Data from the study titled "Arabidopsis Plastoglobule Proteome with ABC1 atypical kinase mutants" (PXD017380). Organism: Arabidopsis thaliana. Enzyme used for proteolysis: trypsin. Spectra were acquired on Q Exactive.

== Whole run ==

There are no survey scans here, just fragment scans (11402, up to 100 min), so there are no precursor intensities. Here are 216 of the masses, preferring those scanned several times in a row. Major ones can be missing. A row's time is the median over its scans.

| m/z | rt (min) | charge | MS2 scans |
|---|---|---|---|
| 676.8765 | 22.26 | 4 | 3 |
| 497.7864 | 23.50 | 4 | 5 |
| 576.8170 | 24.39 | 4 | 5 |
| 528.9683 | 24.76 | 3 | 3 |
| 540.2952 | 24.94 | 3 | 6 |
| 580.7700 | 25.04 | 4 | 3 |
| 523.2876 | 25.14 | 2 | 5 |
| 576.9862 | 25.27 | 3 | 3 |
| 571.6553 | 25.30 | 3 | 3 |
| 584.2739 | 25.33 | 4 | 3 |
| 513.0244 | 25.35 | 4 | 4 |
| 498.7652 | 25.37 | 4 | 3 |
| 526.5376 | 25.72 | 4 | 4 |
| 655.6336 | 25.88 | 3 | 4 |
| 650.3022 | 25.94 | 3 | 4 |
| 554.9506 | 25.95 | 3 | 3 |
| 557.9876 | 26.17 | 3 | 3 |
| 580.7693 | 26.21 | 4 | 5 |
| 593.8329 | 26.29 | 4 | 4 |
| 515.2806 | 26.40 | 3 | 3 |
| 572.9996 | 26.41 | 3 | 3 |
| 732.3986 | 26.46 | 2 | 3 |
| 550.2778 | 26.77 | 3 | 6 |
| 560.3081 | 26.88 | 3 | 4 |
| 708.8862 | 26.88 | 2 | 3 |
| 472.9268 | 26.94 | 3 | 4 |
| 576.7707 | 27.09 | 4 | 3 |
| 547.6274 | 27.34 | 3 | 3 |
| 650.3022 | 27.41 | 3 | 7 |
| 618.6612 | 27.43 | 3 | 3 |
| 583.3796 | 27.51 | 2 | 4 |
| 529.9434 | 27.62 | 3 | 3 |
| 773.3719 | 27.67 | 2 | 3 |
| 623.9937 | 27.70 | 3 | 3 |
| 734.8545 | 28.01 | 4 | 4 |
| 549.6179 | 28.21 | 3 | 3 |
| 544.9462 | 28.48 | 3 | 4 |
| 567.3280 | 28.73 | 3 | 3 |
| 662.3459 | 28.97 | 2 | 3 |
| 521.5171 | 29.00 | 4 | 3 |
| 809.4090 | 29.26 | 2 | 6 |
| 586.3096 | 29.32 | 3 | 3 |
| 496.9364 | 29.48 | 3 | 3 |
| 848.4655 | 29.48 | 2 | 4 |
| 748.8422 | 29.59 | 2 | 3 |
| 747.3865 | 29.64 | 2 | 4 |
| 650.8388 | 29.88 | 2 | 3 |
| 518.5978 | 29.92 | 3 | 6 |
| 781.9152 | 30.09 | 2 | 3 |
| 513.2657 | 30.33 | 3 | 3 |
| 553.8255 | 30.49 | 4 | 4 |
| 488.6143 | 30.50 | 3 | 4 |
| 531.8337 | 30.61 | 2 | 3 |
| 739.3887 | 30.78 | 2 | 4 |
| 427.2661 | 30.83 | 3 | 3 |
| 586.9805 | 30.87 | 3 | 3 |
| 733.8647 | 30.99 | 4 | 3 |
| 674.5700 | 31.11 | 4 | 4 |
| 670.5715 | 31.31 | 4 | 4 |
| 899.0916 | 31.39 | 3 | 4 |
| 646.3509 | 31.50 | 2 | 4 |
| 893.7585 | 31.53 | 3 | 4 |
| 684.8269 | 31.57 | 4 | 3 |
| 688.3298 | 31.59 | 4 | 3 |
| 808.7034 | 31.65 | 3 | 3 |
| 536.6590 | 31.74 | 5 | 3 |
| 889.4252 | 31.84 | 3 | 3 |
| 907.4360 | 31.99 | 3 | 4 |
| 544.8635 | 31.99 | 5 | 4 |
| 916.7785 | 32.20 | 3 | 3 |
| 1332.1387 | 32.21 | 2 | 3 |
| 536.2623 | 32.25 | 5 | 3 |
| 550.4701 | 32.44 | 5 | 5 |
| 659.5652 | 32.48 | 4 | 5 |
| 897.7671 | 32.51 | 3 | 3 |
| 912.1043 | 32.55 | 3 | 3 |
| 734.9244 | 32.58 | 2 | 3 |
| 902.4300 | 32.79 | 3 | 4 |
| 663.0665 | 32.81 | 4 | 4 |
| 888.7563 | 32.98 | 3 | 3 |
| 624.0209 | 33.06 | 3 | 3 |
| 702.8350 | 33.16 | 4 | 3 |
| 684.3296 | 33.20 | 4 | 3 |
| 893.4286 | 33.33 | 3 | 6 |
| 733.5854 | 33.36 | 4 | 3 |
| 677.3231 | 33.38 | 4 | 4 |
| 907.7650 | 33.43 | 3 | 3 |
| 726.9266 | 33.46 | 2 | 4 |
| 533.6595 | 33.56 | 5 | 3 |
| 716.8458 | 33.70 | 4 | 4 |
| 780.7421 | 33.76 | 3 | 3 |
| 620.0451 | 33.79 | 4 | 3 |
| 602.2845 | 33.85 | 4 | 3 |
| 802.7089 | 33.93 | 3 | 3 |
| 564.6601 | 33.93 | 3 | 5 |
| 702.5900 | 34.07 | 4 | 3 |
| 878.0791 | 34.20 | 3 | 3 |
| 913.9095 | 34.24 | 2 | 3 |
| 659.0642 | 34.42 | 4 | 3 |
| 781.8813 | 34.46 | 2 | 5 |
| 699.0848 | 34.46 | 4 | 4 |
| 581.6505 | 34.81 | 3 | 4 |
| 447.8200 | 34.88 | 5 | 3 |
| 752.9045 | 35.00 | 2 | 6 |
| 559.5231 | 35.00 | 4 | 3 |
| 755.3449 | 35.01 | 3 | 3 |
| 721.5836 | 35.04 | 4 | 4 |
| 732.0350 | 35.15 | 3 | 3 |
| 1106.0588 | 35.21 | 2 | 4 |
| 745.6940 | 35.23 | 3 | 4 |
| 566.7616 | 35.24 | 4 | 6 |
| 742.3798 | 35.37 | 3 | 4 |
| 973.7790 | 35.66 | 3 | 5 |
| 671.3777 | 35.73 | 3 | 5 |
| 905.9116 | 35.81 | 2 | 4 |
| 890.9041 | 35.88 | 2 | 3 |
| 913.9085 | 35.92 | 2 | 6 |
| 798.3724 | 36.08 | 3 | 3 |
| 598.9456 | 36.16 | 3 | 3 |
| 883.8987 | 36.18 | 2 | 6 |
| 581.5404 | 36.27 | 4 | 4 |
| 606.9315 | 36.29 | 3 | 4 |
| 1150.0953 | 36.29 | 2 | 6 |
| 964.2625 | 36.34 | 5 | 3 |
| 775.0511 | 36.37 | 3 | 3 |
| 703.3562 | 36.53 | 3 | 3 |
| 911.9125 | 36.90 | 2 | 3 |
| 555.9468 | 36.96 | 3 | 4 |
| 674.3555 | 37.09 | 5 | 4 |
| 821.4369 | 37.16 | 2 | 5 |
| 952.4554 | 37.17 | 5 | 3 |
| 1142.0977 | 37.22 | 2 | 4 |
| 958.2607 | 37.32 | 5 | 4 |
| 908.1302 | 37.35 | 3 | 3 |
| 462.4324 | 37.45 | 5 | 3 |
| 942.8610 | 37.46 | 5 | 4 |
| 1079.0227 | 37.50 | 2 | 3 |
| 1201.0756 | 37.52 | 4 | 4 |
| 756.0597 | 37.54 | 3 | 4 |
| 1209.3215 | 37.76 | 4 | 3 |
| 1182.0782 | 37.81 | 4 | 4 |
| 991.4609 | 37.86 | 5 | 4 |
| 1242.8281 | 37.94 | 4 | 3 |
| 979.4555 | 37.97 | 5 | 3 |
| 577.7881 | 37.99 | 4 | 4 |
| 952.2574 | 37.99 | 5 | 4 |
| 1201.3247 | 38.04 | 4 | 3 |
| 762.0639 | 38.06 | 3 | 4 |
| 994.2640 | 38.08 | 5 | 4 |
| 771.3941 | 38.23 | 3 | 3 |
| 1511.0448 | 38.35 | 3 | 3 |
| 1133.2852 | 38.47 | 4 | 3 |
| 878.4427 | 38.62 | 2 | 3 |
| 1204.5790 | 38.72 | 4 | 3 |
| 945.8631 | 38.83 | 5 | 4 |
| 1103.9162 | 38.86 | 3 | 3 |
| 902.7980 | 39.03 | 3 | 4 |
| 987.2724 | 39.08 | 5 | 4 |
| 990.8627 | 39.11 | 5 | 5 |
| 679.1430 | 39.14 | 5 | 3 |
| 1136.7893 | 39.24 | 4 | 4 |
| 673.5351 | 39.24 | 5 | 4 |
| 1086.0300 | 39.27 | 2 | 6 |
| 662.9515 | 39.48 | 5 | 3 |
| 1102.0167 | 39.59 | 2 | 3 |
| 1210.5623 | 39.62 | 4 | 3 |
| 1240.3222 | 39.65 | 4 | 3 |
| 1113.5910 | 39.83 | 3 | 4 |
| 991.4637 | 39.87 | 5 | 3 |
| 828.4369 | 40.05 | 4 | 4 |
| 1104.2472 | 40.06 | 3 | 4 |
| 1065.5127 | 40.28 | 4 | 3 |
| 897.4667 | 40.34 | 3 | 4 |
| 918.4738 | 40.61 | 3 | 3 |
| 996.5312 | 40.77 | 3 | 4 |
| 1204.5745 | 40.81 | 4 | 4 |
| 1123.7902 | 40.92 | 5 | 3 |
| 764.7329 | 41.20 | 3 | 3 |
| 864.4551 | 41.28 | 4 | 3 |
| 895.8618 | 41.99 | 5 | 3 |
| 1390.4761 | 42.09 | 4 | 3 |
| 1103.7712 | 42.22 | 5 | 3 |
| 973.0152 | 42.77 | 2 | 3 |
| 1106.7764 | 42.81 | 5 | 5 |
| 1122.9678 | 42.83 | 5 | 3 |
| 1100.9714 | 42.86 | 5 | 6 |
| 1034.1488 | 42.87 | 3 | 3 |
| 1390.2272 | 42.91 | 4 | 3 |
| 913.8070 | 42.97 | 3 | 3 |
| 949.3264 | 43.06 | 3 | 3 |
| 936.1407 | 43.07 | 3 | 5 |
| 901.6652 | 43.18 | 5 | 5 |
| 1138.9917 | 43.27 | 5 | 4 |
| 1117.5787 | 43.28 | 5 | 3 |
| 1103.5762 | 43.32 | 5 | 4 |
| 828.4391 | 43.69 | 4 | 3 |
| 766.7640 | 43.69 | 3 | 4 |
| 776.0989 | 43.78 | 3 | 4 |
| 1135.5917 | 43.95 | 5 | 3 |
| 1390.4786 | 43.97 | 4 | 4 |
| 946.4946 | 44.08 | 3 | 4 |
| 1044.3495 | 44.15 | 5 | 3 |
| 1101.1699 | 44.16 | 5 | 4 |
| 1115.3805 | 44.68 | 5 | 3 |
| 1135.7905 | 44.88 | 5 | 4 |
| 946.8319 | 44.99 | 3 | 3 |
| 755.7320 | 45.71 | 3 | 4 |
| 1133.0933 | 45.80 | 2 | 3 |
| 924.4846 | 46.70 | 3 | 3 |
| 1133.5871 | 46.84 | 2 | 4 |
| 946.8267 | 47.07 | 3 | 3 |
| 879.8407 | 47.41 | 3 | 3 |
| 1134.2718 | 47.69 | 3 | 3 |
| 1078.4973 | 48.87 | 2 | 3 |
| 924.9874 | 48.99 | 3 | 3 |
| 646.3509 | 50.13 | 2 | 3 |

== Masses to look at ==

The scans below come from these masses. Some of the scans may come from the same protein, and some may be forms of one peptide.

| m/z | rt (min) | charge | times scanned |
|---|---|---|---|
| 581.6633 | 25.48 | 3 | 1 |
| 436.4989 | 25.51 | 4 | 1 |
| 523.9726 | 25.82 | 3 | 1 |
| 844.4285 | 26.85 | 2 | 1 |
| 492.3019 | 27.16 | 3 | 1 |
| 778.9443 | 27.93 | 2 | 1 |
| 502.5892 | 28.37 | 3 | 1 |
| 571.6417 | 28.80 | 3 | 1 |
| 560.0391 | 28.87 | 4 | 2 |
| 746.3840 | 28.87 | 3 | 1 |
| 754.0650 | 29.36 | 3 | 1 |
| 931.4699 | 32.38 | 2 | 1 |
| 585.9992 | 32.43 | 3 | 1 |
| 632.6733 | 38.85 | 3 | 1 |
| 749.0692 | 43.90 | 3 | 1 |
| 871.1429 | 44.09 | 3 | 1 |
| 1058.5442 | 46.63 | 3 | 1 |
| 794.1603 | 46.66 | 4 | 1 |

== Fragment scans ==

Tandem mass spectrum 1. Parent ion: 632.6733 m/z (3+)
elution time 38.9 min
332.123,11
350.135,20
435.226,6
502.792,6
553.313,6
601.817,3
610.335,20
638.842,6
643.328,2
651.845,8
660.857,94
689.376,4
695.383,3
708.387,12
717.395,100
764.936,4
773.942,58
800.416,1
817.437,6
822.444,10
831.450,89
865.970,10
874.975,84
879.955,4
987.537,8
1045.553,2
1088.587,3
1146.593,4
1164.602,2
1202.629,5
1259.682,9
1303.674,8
Candidates, best first:
- FSDLLTNTGIQFLRDR | very high, 99%
Assigned peaks: 717.395: y12++; 660.857: y11++; 831.450: y14++; 874.975: y15++; 773.942: y13++; 610.335: y10++; 350.135: b3+; 708.387: y12-H2O++; 332.123: b3-H2O+; 865.970: y15-H2O++; 822.444: y14-H2O++; 1303.674: y11-NH3+; 987.537: y8-NH3+; 651.845: y11-H2O++; 502.792: y8++; 817.437: y6-NH3+; 553.313: y9++; 1202.629: y10-NH3+; 689.376: y5-NH3+; 764.936: y13-H2O++; 1088.587: y9-NH3+; 601.817: y10-NH3++

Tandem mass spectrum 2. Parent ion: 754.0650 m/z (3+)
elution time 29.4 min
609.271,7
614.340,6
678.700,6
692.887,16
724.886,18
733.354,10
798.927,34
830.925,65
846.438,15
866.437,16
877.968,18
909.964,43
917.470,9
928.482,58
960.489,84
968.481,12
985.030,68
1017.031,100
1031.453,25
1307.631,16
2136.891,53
Candidates, best first:
- NILTSAPDGNREAAM[Oxidation]KVLTSR | high, 90%
Assigned peaks: 1017.031: y19++; 960.489: y18++; 985.030: y19-CH4SO++; 830.925: y15++; 928.482: y18-CH4SO++; 909.964: y17++; 798.927: y15-CH4SO++; 724.886: y13++; 877.968: y17-CH4SO++; 866.437: y16++; 692.887: y13-CH4SO++

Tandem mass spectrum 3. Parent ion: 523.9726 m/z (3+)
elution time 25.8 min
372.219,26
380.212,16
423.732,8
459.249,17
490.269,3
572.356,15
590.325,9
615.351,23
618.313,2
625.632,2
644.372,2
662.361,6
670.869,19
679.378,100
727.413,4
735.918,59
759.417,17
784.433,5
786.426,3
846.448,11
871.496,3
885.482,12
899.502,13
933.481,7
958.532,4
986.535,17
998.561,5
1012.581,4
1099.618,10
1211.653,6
Candidates, best first:
- VLQTRGETIISPGAK | very high, 99%
Assigned peaks: 679.378: y13++; 735.918: y14++; 372.219: y4+; 615.351: y12++; 670.869: y13-NH3++; 459.249: y5+; 885.482: b8+; 1211.653: y12-H2O+; 998.561: b9+; 784.433: b7+; 727.413: y14-NH3++

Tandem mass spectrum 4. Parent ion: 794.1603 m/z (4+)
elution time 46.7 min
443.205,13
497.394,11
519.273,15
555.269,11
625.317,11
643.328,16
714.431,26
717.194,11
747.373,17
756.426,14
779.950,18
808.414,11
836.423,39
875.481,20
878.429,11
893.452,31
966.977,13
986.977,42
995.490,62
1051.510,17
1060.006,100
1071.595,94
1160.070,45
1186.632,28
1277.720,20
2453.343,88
Candidates, best first:
- SIIEEALVTVEGFNGGEEIDPVKLDGTWR | high, 90%
Assigned peaks: 1060.006: y19++; 1071.595: y9+; 995.490: y18++; 1160.070: y21++; 986.977: y18-NH3++; 836.423: y15++; 893.452: y16++; 1186.632: y10+; 875.481: y7+; 747.373: y6+; 1051.510: y19-NH3++; 643.328: b6+; 519.273: y4+; 756.426: b7+; 966.977: y17++; 625.317: b6-H2O+

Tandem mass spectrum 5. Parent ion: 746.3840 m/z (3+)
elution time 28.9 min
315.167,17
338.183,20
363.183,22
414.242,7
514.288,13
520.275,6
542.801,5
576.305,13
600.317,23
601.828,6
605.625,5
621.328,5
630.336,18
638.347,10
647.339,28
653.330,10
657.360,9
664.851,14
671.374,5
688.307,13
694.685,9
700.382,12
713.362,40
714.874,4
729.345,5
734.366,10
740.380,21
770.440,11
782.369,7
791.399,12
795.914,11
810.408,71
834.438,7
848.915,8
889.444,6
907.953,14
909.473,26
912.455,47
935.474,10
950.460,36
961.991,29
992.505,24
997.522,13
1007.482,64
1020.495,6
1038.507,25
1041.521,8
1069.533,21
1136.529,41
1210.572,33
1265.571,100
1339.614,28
Candidates, best first:
- VGSAVKDLKEGDEVYANVSEK | very high, 99%
Assigned peaks: 810.408: y7+; 912.455: y16++; 1136.529: y10-NH3+; 713.362: y20+++; 1210.572: y11+; 961.991: y17++; 647.339: y6+; 1339.614: y12+; 909.473: y8+; 1038.507: y9+; 600.317: b12++; 363.183: y3+; 740.380: p-H2O+++; 1069.533: y20++; 315.167: b4+; 664.851: b13++; 514.288: b10++; 997.522: y18++; 576.305: y5+; 770.440: b8+; 795.914: b15++; 734.366: y13++; 657.360: b7+; 782.369: y14-NH3++; 414.242: b5+; 1020.495: y9-H2O+; 542.801: b11++

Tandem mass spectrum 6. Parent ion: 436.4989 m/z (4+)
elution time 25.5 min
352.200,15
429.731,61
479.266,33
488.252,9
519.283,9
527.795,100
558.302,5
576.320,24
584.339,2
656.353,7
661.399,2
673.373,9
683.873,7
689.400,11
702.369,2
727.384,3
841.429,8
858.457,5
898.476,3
Candidates, best first:
- TFKAQIPVNATSPGRR | high, 90%
Assigned peaks: 527.795: y10++; 429.731: y8++; 479.266: y9++; 576.320: b5+; 352.200: y10+++; 689.400: b6+; 673.373: y6+; 519.283: y10-NH3++; 841.429: y8-NH3+; 683.873: y13++; 656.353: y6-NH3+; 858.457: y8+; 558.302: b5-H2O+; 727.384: y7-NH3+; 584.339: y11++

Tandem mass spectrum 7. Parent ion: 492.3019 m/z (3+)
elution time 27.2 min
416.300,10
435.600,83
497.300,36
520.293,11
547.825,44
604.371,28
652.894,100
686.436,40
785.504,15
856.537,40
Candidates, best first:
- VAPLTHAVGNVLKR | very high, 99%
Assigned peaks: 652.894: y12++; 435.600: y12+++; 547.825: y10++; 686.436: y6+; 856.537: y8+; 497.300: y9++; 604.371: y11++; 785.504: y7+; 416.300: y3+

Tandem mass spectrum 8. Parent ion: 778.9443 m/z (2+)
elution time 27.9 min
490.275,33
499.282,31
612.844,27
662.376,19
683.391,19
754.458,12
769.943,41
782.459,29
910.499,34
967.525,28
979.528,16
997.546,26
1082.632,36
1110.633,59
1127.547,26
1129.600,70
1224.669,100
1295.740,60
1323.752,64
Candidates, best first:
- LQDRGIVQSINVSK | very high, 99%
Assigned peaks: 1224.669: b11+; 1323.752: b12+; 1110.633: b10+; 769.943: p-H2O++; 1082.632: a10+; 910.499: b8+; 490.275: b9-H2O++; 499.282: b9++; 782.459: b7+; 612.844: b11++; 997.546: b9+; 683.391: b6+; 662.376: b12++; 979.528: b9-H2O+; 754.458: a7+

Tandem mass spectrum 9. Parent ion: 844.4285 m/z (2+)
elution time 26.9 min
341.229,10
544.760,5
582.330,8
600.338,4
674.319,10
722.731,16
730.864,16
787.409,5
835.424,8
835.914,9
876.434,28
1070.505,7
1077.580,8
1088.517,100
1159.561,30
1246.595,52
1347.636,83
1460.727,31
Against scan 2, the neutral mass is about 572.33 Da lighter. Moved by the same mass, divided by the ion's charge: scan 2's y15++ to 544.760 (y10++ here), y18++ to 674.319 (y13++ here), y19++ to 730.864 (y14++ here).
Candidates, best first:
- NILTSAPDGNREAAMK | high, 90%
Assigned peaks: 1088.517: y10+; 1347.636: y13+; 1246.595: y12+; 1460.727: y14+; 1159.561: y11+; 876.434: y8+; 730.864: y14++; 674.319: y13++; 835.914: p-NH3++; 835.424: p-H2O++; 582.330: b6-H2O+; 1070.505: y10-H2O+; 544.760: y10++; 787.409: y15++; 600.338: b6+

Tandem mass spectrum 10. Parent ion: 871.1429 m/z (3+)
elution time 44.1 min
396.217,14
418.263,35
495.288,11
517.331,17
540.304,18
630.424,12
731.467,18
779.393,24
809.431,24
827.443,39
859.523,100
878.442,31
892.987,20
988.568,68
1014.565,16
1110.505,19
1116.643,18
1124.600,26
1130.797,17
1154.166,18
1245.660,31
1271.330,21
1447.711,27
Candidates, best first:
- NVVQWSLPSLLEEQEGATLVVTAK | high, 90%
Assigned peaks: 859.523: y9+; 988.568: y10+; 827.443: b7+; 418.263: y4+; 1245.660: y12+; 1124.600: b10+; 809.431: b7-H2O+; 892.987: y17++; 731.467: y7+; 540.304: int. PSLLE; 1116.643: y11+; 517.331: y5+; 630.424: y6+

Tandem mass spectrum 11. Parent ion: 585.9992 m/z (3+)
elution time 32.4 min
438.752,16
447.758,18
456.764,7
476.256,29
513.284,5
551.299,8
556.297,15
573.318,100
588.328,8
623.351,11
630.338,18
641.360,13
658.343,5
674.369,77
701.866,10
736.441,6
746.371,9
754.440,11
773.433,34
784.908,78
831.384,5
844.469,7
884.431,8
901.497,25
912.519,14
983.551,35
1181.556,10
Candidates, best first:
- EGGKVVALTGAVTPPGFR | high, 90%
Assigned peaks: 573.318: y5+; 674.369: y6+; 983.551: b11+; 773.433: y7+; 476.256: y4+; 901.497: y9+; 447.758: b10-H2O++; 556.297: y5-NH3+; 912.519: b10+; 641.360: b7+; 623.351: b7-H2O+; 754.440: b8+; 456.764: b10++; 844.469: y8+; 736.441: b8-H2O+

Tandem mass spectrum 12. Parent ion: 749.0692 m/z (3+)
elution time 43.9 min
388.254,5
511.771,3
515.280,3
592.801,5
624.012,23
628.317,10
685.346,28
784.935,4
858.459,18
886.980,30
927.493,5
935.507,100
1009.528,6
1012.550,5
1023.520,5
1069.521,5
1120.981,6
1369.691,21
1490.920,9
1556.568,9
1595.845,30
Candidates, best first:
- DLFPGFGRPFVYYANILQK | high, 90%
Assigned peaks: 935.507: y16++; 886.980: y15++; 388.254: y3+; 1012.550: y8+; 784.935: y13++

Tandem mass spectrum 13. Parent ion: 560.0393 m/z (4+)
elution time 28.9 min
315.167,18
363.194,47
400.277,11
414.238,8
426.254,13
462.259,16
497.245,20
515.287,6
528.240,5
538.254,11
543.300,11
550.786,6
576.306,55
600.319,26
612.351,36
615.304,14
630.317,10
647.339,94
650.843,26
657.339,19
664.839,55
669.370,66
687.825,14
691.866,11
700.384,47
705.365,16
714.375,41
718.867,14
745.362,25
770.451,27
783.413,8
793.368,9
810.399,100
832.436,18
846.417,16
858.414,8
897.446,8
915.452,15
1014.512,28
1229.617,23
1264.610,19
The same neutral mass as scan 5, in a different charge state and at about the same time. The peaks in common include scan 5's b4+, b5+, b8+, b12++, b13++, y5+, y6+ and y7+.
Candidates, best first:
- VGSAVKDLKEGDEVYANVSEK | very high, 99%
Assigned peaks: 810.399: y7+; 647.339: y6+; 664.839: b13++; 576.306: y5+; 363.194: y3+; 714.375: b14++; 770.451: b8+; 600.319: b12++; 315.167: b4+; 705.365: b14-H2O++; 462.259: y4+; 630.317: y6-NH3+; 793.368: y7-NH3+; 414.238: b5+

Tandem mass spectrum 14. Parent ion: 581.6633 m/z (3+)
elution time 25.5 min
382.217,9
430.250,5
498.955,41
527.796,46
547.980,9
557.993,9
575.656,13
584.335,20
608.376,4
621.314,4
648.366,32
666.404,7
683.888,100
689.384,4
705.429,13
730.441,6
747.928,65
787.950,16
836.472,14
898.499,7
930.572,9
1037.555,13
The same neutral mass as scan 6, at another charge and at about the same time. Recurring here: that scan's y10++, y11++ and y13++.
Candidates, best first:
- TFKAQIPVNATSPGRR | high, 90%
Assigned peaks: 683.888: y13++; 747.928: y14++; 527.796: y10++; 498.955: y14+++; 648.366: y12++; 584.335: y11++; 1037.555: y10-NH3+; 575.656: p-H2O+++; 547.980: y15+++; 430.250: b4-H2O+

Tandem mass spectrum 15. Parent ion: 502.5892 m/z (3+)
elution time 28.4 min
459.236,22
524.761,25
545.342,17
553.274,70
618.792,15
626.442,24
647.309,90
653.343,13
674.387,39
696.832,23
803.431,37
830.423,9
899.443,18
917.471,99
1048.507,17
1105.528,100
Candidates, best first:
- IVGMGMNEEELKR | very high, 99%
Assigned peaks: 1105.528: y9+; 917.471: y7+; 647.309: y11++; 553.274: y9++; 674.387: y5+; 803.431: y6+; 524.761: y8++; 696.832: y12++; 459.236: y7++; 899.443: y7-H2O+; 545.342: y4+; 1048.507: y8+; 618.792: y10++

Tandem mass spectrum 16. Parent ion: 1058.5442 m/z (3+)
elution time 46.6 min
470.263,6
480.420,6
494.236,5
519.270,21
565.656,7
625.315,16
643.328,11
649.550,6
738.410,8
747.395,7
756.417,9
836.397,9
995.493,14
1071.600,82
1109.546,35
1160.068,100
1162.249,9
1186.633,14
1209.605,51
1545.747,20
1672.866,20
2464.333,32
Same neutral mass as scan 4, in a different charge state and at about the same time. Shared peaks include that scan's b6+, b7+, y4+, y9+, y10+, y18++ and y21++.
Candidates, best first:
- SIIEEALVTVEGFNGGEEIDPVKLDGTWR | high, 90%
Assigned peaks: 1160.068: y21++; 1071.600: y9+; 1209.605: y22++; 1109.546: y20++; 519.270: y4+; 995.493: y18++; 1186.633: y10+; 643.328: b6+; 756.417: b7+; 738.410: b7-H2O+

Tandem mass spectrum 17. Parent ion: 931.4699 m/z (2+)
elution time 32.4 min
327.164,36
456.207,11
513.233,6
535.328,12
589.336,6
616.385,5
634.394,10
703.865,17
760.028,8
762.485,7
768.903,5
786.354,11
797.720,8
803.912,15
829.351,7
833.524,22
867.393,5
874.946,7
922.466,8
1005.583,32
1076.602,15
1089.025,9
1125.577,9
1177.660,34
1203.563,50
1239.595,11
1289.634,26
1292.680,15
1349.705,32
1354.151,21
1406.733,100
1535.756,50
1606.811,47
Candidates, best first:
- [Acetyl]-AAAAEGGDTAGDAKVGFLAK | high, 90%
Assigned peaks: 1406.733: y15+; 1535.756: y16+; 1606.811: y17+; 327.164: b4+; 1177.660: y12+; 1005.583: y10+; 1349.705: y14+; 833.524: y8+; 703.865: y15++; 1292.680: y13+; 803.912: y17++; 1076.602: y11+; 535.328: y5+; 456.207: b5+; 634.394: y6+; 922.466: p-H2O++; 874.946: y19++; 762.485: y7+; 589.336: y12++; 513.233: b6+

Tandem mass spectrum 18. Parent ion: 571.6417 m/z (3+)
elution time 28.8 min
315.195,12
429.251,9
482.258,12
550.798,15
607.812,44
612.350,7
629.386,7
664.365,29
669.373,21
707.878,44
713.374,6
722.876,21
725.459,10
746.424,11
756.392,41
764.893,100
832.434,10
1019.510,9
Candidates, best first:
- AINSLNGADLDGRQIR | high, 90%
Assigned peaks: 764.893: y14++; 607.812: y11++; 707.878: y13++; 756.392: y14-NH3++; 664.365: y12++; 550.798: y10++; 315.195: y5++; 482.258: b5-NH3+; 429.251: y7++; 629.386: y5+; 612.350: y5-NH3+

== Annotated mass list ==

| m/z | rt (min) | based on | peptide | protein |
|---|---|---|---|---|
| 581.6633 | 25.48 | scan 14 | TFKAQIPVNATSPGRR | PAP10 |
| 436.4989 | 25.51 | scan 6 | TFKAQIPVNATSPGRR | PAP10 |
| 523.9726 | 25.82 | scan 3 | VLQTRGETIISPGAK | PAB |
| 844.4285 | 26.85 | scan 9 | NILTSAPDGNREAAMK | NDC1 |
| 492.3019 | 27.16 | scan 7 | VAPLTHAVGNVLKR | TPT |
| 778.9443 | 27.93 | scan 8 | LQDRGIVQSINVSK | NDC1 |
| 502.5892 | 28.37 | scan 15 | IVGMGMNEEELKR | Methyltransferase type 11 domain-containing protein (A0A178UTX2) |
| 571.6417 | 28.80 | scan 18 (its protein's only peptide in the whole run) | AINSLNGADLDGRQIR | CP29A (rests on one peptide) |
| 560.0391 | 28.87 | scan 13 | VGSAVKDLKEGDEVYANVSEK | AOR |
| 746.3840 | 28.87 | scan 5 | VGSAVKDLKEGDEVYANVSEK | AOR |
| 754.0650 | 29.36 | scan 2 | NILTSAPDGNREAAM[Oxidation]KVLTSR | NDC1 |
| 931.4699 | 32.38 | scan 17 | [Acetyl]-AAAAEGGDTAGDAKVGFLAK | TPT |
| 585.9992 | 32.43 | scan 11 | EGGKVVALTGAVTPPGFR | AOR |
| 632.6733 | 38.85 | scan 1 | FSDLLTNTGIQFLRDR | NDC1 |
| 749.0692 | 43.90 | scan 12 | DLFPGFGRPFVYYANILQK | PAB |
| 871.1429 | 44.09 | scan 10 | NVVQWSLPSLLEEQEGATLVVTAK | PAP10 |
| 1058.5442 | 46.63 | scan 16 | SIIEEALVTVEGFNGGEEIDPVKLDGTWR | PAP10 |
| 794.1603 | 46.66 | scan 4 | SIIEEALVTVEGFNGGEEIDPVKLDGTWR | PAP10 |

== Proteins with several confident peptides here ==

- Scans 1, 2, 8 and 9: 4 peptides of Alternative NAD(P)H-ubiquinone oxidoreductase C1, chloroplastic/mitochondrial (NDC1, Q8GXR9). These scans cover residues 144-159 and 268-302 of its 519 residues.
- Scans 3 and 12: 2 peptides of Protein IN CHLOROPLAST ATPASE BIOGENESIS, chloroplastic (PAB, Q94JY0). These scans cover residues 52-66 and 202-220 of its 330 residues.
- Scans 4, 6, 10, 14 and 16: 3 peptides of Probable plastid-lipid-associated protein 10, chloroplastic (PAP10, Q8W4F1). These scans cover residues 86-114, 158-181 and 232-247 of its 284 residues.
- Scans 5, 11 and 13: 2 peptides of NADPH-dependent alkenal/one oxidoreductase, chloroplastic (AOR, Q9ZUC1). These scans cover residues 151-171 and 310-327 of its 386 residues.
- Scans 7 and 17: 2 peptides of Triose phosphate/phosphate translocator TPT, chloroplastic (TPT, Q9ZSR7). These scans cover residues 83-102 and 347-360 of its 410 residues.